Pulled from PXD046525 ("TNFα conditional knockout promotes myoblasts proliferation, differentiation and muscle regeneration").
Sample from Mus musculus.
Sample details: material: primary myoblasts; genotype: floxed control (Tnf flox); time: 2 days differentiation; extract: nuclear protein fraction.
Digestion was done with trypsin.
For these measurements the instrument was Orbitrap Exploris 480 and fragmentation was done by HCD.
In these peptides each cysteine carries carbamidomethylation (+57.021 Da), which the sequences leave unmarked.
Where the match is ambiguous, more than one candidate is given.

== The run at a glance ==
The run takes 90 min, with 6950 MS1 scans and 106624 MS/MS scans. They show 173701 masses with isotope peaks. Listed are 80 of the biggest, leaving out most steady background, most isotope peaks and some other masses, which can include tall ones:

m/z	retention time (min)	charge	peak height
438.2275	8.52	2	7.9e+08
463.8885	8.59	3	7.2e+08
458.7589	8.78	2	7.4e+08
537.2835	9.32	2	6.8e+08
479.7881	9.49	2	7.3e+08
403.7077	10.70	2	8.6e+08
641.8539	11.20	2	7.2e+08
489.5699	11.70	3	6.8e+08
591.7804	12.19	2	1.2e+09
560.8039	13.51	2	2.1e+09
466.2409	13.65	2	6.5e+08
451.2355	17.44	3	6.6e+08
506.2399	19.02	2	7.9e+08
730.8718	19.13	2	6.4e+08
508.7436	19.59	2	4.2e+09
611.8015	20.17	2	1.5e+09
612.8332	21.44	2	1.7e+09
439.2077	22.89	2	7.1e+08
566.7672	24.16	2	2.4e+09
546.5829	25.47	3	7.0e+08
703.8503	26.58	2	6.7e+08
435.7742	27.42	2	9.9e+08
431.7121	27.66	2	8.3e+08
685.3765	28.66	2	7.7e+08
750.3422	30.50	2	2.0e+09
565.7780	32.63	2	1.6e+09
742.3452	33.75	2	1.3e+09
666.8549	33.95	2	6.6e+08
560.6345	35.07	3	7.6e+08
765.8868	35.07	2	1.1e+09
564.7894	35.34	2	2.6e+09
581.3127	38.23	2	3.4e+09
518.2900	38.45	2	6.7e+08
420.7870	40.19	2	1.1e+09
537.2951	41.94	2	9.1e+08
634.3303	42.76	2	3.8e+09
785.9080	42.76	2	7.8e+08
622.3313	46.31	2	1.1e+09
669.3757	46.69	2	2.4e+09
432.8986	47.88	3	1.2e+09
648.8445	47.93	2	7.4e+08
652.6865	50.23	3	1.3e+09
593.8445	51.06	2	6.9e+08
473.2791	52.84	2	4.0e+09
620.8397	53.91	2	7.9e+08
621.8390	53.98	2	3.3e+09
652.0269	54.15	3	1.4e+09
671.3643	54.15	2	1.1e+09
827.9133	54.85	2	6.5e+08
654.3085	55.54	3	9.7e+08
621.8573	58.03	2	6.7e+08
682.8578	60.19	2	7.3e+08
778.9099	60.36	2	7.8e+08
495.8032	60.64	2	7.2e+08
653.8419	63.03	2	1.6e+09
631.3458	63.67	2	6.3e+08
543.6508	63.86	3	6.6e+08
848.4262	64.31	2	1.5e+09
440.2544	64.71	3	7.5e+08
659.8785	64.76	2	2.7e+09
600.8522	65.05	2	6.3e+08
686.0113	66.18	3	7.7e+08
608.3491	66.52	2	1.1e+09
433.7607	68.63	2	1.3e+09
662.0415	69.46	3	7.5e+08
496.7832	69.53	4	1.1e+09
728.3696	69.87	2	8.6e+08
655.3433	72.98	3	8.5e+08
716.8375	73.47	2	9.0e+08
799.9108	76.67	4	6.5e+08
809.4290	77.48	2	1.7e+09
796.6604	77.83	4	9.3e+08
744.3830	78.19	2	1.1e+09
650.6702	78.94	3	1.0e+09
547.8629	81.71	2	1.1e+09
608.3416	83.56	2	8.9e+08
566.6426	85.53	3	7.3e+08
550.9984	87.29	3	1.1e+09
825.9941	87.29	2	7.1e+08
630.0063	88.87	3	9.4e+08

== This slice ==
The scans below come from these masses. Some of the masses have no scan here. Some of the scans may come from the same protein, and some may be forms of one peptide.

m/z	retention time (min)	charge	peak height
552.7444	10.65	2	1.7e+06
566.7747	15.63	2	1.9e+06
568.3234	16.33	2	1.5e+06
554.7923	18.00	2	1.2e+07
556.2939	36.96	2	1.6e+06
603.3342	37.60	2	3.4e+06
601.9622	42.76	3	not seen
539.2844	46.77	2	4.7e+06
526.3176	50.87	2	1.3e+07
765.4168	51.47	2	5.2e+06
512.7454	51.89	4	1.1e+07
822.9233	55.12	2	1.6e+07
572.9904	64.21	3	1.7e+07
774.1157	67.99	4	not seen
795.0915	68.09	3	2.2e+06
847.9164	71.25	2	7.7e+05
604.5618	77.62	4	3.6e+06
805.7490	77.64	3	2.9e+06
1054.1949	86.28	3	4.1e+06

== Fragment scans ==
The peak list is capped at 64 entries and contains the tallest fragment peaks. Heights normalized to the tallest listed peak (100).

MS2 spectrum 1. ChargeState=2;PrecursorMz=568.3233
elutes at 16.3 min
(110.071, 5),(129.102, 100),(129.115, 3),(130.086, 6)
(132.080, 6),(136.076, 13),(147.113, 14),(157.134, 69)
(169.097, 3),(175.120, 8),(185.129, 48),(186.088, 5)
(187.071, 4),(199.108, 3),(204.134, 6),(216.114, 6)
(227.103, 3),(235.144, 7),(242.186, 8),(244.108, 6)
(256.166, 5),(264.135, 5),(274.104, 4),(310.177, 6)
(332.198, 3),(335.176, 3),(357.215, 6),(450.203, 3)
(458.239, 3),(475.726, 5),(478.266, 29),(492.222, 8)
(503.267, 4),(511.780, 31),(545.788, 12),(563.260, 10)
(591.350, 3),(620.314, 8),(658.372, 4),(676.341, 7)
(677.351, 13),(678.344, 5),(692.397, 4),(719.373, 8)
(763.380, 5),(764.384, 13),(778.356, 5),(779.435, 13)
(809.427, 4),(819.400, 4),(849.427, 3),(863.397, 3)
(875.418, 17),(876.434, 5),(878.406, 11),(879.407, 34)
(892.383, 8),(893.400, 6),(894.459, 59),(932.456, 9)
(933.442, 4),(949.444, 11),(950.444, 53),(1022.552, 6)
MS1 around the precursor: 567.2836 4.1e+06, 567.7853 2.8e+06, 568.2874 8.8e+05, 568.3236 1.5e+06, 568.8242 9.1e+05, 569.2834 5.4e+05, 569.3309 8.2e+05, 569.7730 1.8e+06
ID: IKDSTLPAYK
ID confidence: confident, 99%
Also possible: none in contention
Marked peaks: {"y1-H2O": 129.102, "y8": 894.459, "y9(2+)": 511.780, "y4": 478.266, "y1": 147.113, "y7": 779.435, "immonium Y": 136.076, "b2": 242.186, "y9": 1022.552, "b3": 357.215, "y1-NH3": 130.086, "y2": 310.177, "y9-NH3(2+)": 503.267, "y6": 692.397, "b6": 658.372, "y5": 591.350}

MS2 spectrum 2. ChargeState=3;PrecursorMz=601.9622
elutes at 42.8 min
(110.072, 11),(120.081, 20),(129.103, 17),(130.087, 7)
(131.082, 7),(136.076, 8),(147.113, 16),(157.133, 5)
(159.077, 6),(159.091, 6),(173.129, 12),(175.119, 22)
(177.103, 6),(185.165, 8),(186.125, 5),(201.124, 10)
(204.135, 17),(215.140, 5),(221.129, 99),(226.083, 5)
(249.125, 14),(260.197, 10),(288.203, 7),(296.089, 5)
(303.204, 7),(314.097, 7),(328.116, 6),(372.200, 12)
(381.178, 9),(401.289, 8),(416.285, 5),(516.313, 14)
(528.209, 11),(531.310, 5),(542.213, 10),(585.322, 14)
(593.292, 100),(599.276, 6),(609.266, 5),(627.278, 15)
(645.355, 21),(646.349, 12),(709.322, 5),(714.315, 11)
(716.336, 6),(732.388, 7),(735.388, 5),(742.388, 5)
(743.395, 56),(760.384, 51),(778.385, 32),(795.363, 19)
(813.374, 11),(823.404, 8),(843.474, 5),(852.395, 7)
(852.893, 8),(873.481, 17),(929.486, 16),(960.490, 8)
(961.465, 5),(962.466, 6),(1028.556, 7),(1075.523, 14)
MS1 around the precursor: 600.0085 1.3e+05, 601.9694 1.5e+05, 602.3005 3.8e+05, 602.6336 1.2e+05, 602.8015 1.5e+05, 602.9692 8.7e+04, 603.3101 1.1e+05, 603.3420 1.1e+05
ID: TFSDSTHVSVPN[Deamidated]DIVGK
ID confidence: fairly confident, 95%
Also possible: none in contention
Marked peaks: {"a2": 221.129, "y7": 743.395, "y15(2+)": 778.385, "immonium F": 120.081, "y1-H2O": 129.103, "y2": 204.135, "y9": 929.486, "y1": 147.113, "b2": 249.125, "y7(2+)": 372.200, "y6": 646.349, "immonium H": 110.072, "y1-NH3": 130.087, "y3": 303.204, "y10": 1028.556, "PN[Deamidated]D internal": 328.116, "y5": 531.310, "y4": 416.285, "y2-H2O": 186.125}

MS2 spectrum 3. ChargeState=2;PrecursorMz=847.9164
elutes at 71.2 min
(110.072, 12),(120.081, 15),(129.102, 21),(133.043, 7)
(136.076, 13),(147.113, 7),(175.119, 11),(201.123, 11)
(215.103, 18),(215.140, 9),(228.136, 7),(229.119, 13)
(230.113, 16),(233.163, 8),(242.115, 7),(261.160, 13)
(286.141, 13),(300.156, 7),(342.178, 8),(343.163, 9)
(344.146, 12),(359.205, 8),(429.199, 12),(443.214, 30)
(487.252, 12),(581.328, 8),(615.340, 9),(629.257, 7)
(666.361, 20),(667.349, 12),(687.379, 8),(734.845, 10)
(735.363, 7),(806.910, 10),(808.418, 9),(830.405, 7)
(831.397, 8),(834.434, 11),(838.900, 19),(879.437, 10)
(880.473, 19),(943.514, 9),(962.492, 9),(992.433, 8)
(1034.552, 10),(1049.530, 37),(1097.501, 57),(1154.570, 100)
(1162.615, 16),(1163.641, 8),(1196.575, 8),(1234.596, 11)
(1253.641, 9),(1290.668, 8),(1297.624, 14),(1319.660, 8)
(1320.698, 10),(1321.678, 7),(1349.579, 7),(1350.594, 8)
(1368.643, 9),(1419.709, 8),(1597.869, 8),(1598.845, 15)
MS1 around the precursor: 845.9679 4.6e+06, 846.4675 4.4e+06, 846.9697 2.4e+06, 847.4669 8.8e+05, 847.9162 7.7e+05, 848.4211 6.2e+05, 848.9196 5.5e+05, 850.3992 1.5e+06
ID: QM[Oxidation]EQISQFLQAAER
ID confidence: confident, 99%
Also possible: none in contention
Marked peaks: {"y9": 1049.530, "p-H2O(2+)": 838.900, "y10": 1162.615, "immonium F": 120.081, "y4-NH3": 429.199, "y1": 175.119, "y7": 834.434, "y8": 962.492, "y6": 687.379, "y12": 1419.709, "y11": 1290.668, "b5-NH3": 629.257}

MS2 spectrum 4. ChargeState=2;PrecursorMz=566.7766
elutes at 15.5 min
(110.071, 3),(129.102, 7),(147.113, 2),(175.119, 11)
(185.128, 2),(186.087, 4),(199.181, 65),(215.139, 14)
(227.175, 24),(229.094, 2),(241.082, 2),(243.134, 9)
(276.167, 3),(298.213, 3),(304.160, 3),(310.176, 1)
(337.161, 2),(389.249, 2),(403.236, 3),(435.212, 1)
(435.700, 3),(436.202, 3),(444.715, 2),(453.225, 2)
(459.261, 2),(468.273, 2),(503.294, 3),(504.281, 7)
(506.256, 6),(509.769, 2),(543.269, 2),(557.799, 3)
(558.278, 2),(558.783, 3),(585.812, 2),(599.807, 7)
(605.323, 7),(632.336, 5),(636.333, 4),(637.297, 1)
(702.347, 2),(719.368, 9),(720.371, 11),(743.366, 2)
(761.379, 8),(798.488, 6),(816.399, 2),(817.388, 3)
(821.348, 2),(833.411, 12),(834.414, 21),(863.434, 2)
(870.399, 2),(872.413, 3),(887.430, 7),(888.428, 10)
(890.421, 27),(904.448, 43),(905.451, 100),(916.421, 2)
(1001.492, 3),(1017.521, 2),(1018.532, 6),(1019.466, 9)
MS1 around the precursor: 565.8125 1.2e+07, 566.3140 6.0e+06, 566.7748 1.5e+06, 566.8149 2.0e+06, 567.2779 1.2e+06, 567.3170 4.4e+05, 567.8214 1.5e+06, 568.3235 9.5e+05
ID: LEEEENLTR
ID confidence: confident, 99%
Also possible: none in contention
Marked peaks: {"y7": 890.421, "a2": 215.139, "y1": 175.119, "b2": 243.134, "y8": 1019.466, "y6": 761.379, "y5": 632.336, "y4": 503.294, "y2": 276.167, "y7-H2O": 872.413, "y3": 389.249, "y6-H2O": 743.366}
Another precursor seems to contribute: LIANNTTVER (2+, m/z 565.81): b2 227.175, b3 298.213, y2 304.160, y4 504.281, y5 605.323, y6 719.368, y7 833.411, y8 904.448

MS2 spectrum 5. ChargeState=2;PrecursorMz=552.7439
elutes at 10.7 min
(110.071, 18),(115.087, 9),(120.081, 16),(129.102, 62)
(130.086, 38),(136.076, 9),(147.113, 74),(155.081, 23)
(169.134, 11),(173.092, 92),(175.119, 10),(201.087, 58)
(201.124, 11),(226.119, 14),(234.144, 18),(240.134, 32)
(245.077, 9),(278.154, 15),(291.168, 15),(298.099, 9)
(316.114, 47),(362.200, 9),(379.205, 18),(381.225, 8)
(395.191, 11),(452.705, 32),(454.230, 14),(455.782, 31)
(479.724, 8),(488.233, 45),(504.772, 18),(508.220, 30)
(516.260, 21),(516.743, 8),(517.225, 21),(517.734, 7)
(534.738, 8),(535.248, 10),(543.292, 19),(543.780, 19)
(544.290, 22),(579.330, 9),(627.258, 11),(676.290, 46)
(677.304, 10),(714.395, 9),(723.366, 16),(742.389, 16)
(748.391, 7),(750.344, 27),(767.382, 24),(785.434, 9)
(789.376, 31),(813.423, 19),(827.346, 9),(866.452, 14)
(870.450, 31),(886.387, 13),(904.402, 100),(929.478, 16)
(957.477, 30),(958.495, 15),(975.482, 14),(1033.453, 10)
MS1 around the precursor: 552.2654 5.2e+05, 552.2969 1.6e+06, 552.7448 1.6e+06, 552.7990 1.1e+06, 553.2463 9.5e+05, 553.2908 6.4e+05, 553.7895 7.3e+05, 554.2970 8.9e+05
ID: AEDLCHTMK
ID confidence: confident, 99%
Also possible: none in contention
Marked peaks: {"y7": 904.402, "a2": 173.092, "y1": 147.113, "y1-H2O": 129.102, "b2": 201.087, "b3": 316.114, "y5": 676.290, "y1-NH3": 130.086, "y7(2+)": 452.705, "y6": 789.376, "y8-H2O(2+)": 508.220, "y4": 516.260, "y8(2+)": 517.225, "immonium H": 110.071, "y3": 379.205, "y2": 278.154, "y7-H2O": 886.387, "y6(2+)": 395.191, "y8": 1033.453, "CH internal": 298.099, "ED internal": 245.077}

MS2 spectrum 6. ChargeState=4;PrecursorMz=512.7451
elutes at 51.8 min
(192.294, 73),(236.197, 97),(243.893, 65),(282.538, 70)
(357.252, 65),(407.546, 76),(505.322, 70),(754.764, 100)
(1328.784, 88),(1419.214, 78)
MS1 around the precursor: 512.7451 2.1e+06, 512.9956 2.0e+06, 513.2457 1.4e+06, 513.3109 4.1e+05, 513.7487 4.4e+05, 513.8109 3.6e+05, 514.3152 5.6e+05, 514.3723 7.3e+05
ID: TPTMQECEMLGNEIGLPK
ID confidence: tentative, 60%
Also possible: none in contention
Marked peaks: {"y3": 357.252}

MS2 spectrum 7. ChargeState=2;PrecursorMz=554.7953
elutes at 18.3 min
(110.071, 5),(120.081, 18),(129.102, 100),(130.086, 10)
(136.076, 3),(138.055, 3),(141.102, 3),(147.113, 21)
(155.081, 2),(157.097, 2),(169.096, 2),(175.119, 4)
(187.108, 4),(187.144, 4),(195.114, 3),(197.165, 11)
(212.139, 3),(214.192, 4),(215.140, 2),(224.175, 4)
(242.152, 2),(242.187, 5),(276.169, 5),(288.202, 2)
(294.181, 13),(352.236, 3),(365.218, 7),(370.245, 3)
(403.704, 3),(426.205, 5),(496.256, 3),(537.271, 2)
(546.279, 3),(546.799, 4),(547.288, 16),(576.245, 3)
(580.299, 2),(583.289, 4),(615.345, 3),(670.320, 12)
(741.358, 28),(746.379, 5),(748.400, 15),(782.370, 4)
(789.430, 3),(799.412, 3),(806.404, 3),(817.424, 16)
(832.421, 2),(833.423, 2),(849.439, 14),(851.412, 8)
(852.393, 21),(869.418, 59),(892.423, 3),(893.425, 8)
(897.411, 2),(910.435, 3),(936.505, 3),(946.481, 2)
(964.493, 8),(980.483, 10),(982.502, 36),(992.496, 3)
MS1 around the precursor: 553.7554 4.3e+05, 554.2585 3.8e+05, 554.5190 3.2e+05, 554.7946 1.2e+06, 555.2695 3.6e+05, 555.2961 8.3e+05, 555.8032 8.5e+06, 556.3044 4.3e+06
ID: KIQASS[Dehydrated]M[Oxidation]AFK
ID confidence: tentative, 45%
Also possible: KIQAS[Dehydrated]SM[Oxidation]AFK, tentative, 45%
Marked peaks, taking the likeliest candidate: {"y1-H2O": 129.102, "y1": 147.113, "immonium F": 120.081, "y2": 294.181, "y1-NH3": 130.086, "y9": 980.483, "y3": 365.218, "b2": 242.187, "y2-H2O": 276.169, "a2": 214.192, "b2-H2O": 224.175, "p-NH3(2+)": 546.279, "b3": 370.245, "b3-H2O": 352.236}

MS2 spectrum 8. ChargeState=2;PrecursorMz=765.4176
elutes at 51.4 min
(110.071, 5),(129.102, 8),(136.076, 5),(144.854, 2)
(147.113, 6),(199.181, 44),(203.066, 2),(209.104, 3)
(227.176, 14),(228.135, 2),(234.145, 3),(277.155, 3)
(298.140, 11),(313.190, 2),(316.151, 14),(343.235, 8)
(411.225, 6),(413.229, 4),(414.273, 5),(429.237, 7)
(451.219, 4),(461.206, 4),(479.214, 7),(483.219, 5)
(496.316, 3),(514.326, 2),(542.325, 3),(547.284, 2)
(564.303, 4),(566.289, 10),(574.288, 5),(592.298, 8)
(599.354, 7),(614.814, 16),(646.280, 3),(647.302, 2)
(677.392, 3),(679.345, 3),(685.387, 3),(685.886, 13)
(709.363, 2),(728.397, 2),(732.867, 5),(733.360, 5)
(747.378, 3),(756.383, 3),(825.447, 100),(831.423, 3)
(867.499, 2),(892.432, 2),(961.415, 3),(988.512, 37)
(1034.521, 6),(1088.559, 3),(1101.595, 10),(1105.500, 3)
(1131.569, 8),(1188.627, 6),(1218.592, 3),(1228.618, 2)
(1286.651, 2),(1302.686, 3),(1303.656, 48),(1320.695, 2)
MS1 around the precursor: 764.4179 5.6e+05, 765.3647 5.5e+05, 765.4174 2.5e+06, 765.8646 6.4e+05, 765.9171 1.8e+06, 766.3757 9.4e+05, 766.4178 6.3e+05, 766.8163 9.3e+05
ID: LIN[Deamidated]SLYPEGQAPVK
ID confidence: confident, 99%
Also possible: none in contention
Marked peaks: {"y8": 825.447, "y12": 1303.656, "a2": 199.181, "b9": 988.512, "b2": 227.176, "IN[Deamidated]S internal": 316.151, "IN[Deamidated]S-H2O internal": 298.140, "y10": 1101.595, "y3": 343.235, "y1-H2O": 129.102, "y6": 599.354, "b4": 429.237, "N[Deamidated]SLY internal": 479.214, "b4-H2O": 411.225, "y11": 1188.627, "y1": 147.113, "PEGQA internal": 483.219, "y4": 414.273, "immonium Y": 136.076, "y8(2+)": 413.229, "LY internal": 277.155, "b5": 542.325, "y7": 728.397, "a5": 514.326, "N[Deamidated]S internal": 203.066}

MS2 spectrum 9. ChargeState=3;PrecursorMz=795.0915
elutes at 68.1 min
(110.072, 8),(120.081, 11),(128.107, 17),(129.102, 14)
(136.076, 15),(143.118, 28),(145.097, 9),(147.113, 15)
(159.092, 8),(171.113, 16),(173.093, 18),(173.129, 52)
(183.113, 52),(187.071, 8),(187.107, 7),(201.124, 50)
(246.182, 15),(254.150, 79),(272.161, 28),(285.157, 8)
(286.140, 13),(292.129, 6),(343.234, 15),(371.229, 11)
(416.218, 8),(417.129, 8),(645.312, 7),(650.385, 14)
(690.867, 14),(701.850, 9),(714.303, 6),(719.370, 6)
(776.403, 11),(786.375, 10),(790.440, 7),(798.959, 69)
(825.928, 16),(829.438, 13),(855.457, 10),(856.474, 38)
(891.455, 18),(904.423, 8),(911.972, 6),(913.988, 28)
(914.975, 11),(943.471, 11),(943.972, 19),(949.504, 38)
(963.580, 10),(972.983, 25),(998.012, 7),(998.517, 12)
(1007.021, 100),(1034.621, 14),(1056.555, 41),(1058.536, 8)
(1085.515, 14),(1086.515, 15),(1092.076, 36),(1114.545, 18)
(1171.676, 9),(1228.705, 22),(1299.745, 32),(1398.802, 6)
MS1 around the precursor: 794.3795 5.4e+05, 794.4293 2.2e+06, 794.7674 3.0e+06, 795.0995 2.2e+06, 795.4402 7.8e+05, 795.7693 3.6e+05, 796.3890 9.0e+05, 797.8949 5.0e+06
ID: VTAVDADDPTVAGHATVLYQIVK
ID confidence: confident, 99%
Also possible: none in contention
Marked peaks: {"y19(2+)": 1007.021, "b3-H2O": 254.150, "y15(2+)": 798.959, "a2": 173.129, "b2-H2O": 183.113, "b2": 201.124, "y20(2+)": 1056.555, "y16(2+)": 856.474, "y18(2+)": 949.504, "y21(2+)": 1092.076, "y12": 1299.745, "AV-CO internal": 143.118, "y17(2+)": 913.988, "b3": 272.161, "y11": 1228.705, "TA internal": 173.093, "AV internal": 171.113, "immonium Y": 136.076, "a4": 343.234, "y1": 147.113, "y2": 246.182, "y5": 650.385, "y9": 1034.621, "y1-H2O": 129.102, "AVD internal": 286.140, "y19-H2O(2+)+i": 998.517, "b4": 371.229, "y8": 963.580, "TA-CO internal": 145.097, "y10": 1171.676, "DA internal": 187.071, "immonium H": 110.072, "DADD internal": 417.129, "y15-NH3(2+)": 790.440, "y19-H2O(2+)": 998.012, "y13": 1398.802, "YQ internal": 292.129}

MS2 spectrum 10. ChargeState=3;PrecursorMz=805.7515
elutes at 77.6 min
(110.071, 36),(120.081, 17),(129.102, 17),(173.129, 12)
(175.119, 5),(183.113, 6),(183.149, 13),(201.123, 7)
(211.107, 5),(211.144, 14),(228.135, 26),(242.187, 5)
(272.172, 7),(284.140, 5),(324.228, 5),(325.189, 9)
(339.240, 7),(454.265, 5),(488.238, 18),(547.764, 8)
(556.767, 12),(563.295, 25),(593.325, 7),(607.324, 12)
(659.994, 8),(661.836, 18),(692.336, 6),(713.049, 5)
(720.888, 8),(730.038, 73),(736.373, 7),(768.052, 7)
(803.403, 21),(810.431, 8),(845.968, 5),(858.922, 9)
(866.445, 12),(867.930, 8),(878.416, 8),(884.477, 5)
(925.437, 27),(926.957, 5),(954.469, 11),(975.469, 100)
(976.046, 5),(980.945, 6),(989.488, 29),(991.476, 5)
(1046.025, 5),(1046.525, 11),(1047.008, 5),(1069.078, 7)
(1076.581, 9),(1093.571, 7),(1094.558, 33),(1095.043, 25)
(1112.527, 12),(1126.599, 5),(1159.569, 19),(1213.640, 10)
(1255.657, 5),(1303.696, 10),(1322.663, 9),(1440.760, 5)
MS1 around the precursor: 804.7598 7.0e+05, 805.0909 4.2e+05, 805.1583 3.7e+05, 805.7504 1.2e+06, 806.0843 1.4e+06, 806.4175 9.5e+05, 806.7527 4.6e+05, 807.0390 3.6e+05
ID: LNPLKDEPWPLHPWEPGSFR
ID confidence: confident, 99%
Also possible: none in contention
Marked peaks: {"y8": 975.469, "y18(3+)": 730.038, "immonium H": 110.071, "y18(2+)": 1094.558, "y16(2+)": 989.488, "y15(2+)": 925.437, "b2": 228.135, "y5": 563.295, "y13(2+)": 803.403, "y8(2+)": 488.238, "y11(2+)": 661.836, "immonium F": 120.081, "PL internal": 211.144, "PL-CO internal": 183.149, "y9": 1112.527, "y9(2+)": 556.767, "y17(2+)+i": 1046.525, "b11": 1303.696, "y14-H2O(2+)": 858.922, "b3": 325.189, "y11": 1322.663, "y14(2+)": 867.930, "y9-H2O(2+)": 547.764, "y7": 878.416, "b12(2+)": 720.888, "b7": 810.431, "b9": 1093.571, "y19(3+)": 768.052, "PLK internal": 339.240, "y6": 692.336, "PW internal": 284.140, "LK internal": 242.187, "y17(2+)": 1046.025, "b2-NH3": 211.107, "b12": 1440.760, "y1": 175.119, "PLKD internal": 454.265}

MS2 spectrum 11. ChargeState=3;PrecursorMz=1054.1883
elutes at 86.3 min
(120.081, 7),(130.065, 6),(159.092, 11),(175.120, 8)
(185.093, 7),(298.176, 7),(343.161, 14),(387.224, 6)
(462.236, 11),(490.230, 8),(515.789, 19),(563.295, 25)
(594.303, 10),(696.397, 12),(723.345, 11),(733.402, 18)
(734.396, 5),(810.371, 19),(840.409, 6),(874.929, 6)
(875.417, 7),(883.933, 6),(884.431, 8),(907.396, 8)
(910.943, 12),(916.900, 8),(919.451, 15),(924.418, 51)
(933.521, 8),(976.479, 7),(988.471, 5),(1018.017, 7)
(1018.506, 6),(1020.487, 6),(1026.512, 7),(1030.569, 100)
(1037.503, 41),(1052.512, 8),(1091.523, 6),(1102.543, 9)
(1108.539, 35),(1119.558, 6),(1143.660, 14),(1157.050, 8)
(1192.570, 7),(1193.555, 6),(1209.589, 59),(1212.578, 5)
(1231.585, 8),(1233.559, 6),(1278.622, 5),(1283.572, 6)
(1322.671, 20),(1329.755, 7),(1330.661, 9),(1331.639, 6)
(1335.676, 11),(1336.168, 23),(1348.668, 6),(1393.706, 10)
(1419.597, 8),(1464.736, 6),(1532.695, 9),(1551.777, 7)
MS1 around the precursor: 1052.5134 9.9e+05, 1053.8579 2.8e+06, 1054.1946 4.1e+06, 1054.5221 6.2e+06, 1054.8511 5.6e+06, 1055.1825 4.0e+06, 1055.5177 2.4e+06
ID: no peptide assigned

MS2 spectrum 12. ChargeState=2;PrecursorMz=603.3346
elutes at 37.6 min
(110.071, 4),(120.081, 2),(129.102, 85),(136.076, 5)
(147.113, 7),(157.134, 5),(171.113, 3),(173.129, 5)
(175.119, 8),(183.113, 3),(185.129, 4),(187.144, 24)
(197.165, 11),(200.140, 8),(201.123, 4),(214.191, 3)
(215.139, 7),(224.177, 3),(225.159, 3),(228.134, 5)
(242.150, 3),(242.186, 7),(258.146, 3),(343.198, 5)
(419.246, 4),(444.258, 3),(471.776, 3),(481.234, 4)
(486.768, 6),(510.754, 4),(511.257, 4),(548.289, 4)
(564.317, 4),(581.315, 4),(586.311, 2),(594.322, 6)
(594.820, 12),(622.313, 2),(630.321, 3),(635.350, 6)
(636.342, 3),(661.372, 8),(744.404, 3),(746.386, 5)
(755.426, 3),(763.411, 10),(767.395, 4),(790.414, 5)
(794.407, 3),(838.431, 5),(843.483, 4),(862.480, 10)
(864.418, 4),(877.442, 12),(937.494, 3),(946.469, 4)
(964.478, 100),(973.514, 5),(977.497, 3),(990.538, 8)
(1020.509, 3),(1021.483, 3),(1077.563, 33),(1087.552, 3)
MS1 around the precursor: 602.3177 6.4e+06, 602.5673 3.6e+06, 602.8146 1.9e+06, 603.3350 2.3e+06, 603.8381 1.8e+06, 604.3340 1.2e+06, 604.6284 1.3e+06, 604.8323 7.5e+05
ID: KISSELEMLR
ID confidence: confident, 99%
Also possible: none in contention
Marked peaks: {"y8": 964.478, "y9": 1077.563, "p-NH3(2+)": 594.820, "y7": 877.442, "y1": 175.119, "y5": 661.372, "b2": 242.186, "p-H2O(2+)": 594.322, "IS-CO internal": 173.129, "y6": 790.414, "y3": 419.246, "IS internal": 201.123, "y4": 548.289, "y8-H2O": 946.469, "IS-H2O internal": 183.113, "b2-NH3": 225.159, "b2-H2O": 224.177, "a2": 214.191}

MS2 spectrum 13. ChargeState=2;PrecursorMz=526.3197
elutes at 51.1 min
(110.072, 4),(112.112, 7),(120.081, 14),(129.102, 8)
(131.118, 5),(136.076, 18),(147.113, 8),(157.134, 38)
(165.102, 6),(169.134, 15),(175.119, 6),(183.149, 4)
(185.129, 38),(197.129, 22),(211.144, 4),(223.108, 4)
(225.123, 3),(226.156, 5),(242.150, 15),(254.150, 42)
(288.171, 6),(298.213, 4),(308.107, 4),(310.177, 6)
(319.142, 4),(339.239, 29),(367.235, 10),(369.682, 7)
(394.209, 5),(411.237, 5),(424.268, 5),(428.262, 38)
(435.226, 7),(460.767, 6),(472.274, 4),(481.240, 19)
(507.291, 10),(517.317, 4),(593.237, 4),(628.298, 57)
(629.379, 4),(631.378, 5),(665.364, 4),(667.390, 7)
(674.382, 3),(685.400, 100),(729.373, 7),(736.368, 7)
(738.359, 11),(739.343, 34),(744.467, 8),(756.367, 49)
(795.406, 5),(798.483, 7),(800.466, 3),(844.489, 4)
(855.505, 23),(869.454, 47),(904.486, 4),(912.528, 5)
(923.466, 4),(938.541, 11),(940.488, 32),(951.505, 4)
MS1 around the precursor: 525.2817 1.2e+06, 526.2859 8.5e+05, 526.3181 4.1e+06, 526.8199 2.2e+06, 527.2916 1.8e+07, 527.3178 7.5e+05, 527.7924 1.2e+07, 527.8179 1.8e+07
ID: no confident match
Several fragments fit a peptide of similar m/z: LAIQFGNYK (2+, m/z 527.29): y1 147.113, b2 185.129, b3 298.213, y2 310.177, y4 481.240, y6 756.367, y7 869.454, y8 940.488

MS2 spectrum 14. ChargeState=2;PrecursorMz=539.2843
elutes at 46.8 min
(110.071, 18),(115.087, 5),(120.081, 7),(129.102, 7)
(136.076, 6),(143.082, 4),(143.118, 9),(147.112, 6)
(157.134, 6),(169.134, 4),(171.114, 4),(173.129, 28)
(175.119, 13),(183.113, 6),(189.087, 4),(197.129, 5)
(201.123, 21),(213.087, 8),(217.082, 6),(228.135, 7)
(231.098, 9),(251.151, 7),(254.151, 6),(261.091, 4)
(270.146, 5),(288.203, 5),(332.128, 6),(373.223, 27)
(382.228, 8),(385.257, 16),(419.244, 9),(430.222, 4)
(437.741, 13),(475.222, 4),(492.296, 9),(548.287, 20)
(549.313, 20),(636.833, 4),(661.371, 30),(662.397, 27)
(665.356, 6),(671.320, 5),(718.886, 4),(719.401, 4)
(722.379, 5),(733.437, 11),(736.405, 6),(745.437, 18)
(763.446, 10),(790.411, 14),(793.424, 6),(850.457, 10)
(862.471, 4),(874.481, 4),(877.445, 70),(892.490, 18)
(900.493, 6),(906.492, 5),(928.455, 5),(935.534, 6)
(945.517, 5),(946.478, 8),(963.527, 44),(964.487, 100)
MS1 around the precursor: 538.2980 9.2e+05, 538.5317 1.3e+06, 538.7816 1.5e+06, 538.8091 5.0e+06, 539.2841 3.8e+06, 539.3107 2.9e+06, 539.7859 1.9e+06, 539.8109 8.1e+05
Relative to scan 12, the neutral mass is about 128.10 Da lighter. The peaks in common include that scan's y1, y3, y4, y5, y6 and y7.
ID: ISSELEMLR
ID confidence: confident, 99%
Also possible: none in contention
Marked peaks: {"y7": 877.445, "y5": 661.371, "a2": 173.129, "b2": 201.123, "y4": 548.287, "y6": 790.411, "y1": 175.119, "y3": 419.244, "SE internal": 217.082, "b2-H2O": 183.113, "b3-H2O": 270.146, "y2": 288.203, "y7-H2O(2+)": 430.222, "SE-CO internal": 189.087, "EM internal": 261.091}

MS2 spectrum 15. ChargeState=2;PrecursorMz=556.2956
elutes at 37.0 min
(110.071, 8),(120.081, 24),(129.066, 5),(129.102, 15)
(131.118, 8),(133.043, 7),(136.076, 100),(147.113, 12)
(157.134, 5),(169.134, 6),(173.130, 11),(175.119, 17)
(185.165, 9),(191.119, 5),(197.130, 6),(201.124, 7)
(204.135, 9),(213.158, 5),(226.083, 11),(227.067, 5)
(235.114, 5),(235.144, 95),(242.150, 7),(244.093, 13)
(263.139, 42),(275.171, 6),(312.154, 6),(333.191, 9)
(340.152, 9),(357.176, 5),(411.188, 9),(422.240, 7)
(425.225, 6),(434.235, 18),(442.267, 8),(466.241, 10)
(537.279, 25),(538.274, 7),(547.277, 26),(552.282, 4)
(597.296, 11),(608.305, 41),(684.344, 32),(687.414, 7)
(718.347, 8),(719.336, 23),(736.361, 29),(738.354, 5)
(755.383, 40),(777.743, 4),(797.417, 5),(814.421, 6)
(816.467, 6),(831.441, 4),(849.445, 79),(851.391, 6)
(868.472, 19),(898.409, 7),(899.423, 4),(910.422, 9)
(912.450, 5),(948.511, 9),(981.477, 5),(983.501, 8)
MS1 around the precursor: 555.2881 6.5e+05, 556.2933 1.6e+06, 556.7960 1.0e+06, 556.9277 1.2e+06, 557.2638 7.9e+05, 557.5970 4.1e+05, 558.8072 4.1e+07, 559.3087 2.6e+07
ID: YVLQGEFAGK
ID confidence: confident, 99%
Also possible: none in contention
Marked peaks: {"immonium Y": 136.076, "a2": 235.144, "y8": 849.445, "b2": 263.139, "y6": 608.305, "y7": 736.361, "immonium F": 120.081, "y7-NH3": 719.336, "y1-H2O": 129.102, "y1": 147.113, "y2": 204.135, "VL-CO internal": 185.165, "y9": 948.511, "y7-H2O": 718.347, "y4": 422.240, "LQ internal": 242.150, "y3": 275.171, "y8(2+)": 425.225, "AG internal": 129.066, "VL internal": 213.158, "y8-H2O": 831.441}

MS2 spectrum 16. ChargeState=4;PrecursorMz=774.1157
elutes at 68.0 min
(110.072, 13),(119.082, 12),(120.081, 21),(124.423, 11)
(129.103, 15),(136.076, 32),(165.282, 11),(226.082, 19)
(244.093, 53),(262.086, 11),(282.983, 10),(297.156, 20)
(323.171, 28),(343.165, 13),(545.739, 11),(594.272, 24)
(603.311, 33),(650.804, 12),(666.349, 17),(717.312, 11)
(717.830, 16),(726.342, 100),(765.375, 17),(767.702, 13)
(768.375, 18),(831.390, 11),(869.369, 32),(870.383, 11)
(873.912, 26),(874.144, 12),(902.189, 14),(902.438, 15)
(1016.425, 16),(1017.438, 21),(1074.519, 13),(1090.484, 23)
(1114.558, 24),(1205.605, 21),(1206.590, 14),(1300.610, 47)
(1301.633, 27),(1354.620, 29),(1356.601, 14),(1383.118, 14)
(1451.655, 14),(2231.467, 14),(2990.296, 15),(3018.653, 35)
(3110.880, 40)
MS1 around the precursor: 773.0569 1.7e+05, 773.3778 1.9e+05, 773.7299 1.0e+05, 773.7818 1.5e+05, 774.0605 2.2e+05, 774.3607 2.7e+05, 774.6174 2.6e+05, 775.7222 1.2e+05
ID: ENVPEDSRPSTGYPLPPQIFNECQYR
ID confidence: fairly confident, 90%
Also possible: none in contention
Marked peaks: {"y11(2+)": 726.342, "b2": 244.093, "y6": 869.369, "immonium Y": 136.076, "y10": 1354.620, "PPQ internal": 323.171, "immonium F": 120.081, "y20(2+)": 1205.605, "b2-H2O": 226.082, "y7": 1016.425, "y11-NH3(2+)": 717.830, "y11": 1451.655, "b3": 343.165}

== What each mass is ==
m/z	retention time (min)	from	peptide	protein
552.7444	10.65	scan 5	AEDLCHTMK	Luzp1
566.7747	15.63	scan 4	LEEEENLTR	Luzp1
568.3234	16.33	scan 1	IKDSTLPAYK	Mrpl3
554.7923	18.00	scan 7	KIQASS[Dehydrated]M[Oxidation]AFK (site uncertain)	Tagln2
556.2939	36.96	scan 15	YVLQGEFAGK	Cdh5
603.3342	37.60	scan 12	KISSELEMLR	Luzp1
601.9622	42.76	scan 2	TFSDSTHVSVPN[Deamidated]DIVGK	Luzp1
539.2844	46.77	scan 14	ISSELEMLR	Luzp1
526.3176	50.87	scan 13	unlabelled	-
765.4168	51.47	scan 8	LIN[Deamidated]SLYPEGQAPVK	Tagln2
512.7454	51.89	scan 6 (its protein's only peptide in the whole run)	TPTMQECEMLGNEIGLPK (uncertain)	Zfhx4, if the peptide is right (rests on one peptide)
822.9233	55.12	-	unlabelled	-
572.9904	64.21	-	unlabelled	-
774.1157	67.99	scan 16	ENVPEDSRPSTGYPLPPQIFNECQYR	Sh3bgrl
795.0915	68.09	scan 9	VTAVDADDPTVAGHATVLYQIVK	Cdh5
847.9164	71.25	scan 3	QM[Oxidation]EQISQFLQAAER	Tagln2
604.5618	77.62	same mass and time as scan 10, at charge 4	LNPLKDEPWPLHPWEPGSFR	Mrpl3
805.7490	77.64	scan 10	LNPLKDEPWPLHPWEPGSFR	Mrpl3
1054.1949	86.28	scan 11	unlabelled	-

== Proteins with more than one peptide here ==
- Scans 1 and 10: 2 peptides of Large ribosomal subunit protein uL3m (Mrpl3, Q99N95). These scans cover residues 77-96 and 299-308 of its 348 residues.
- Scans 2, 4, 5, 12 and 14: 5 peptides of Leucine zipper protein 1 (Luzp1, Q8R4U7). These scans cover residues 85-93, 96-104, 150-159 and 511-527 of its 1068 residues.
- Scans 3, 7 and 8: 3 peptides of Transgelin-2 (Tagln2, Q9WVA4). These scans cover residues 65-102 of its 199 residues.
- Scans 9 and 15: 2 peptides of Cadherin-5 (Cdh5, P55284). These scans cover residues 80-89 and 171-193 of its 784 residues.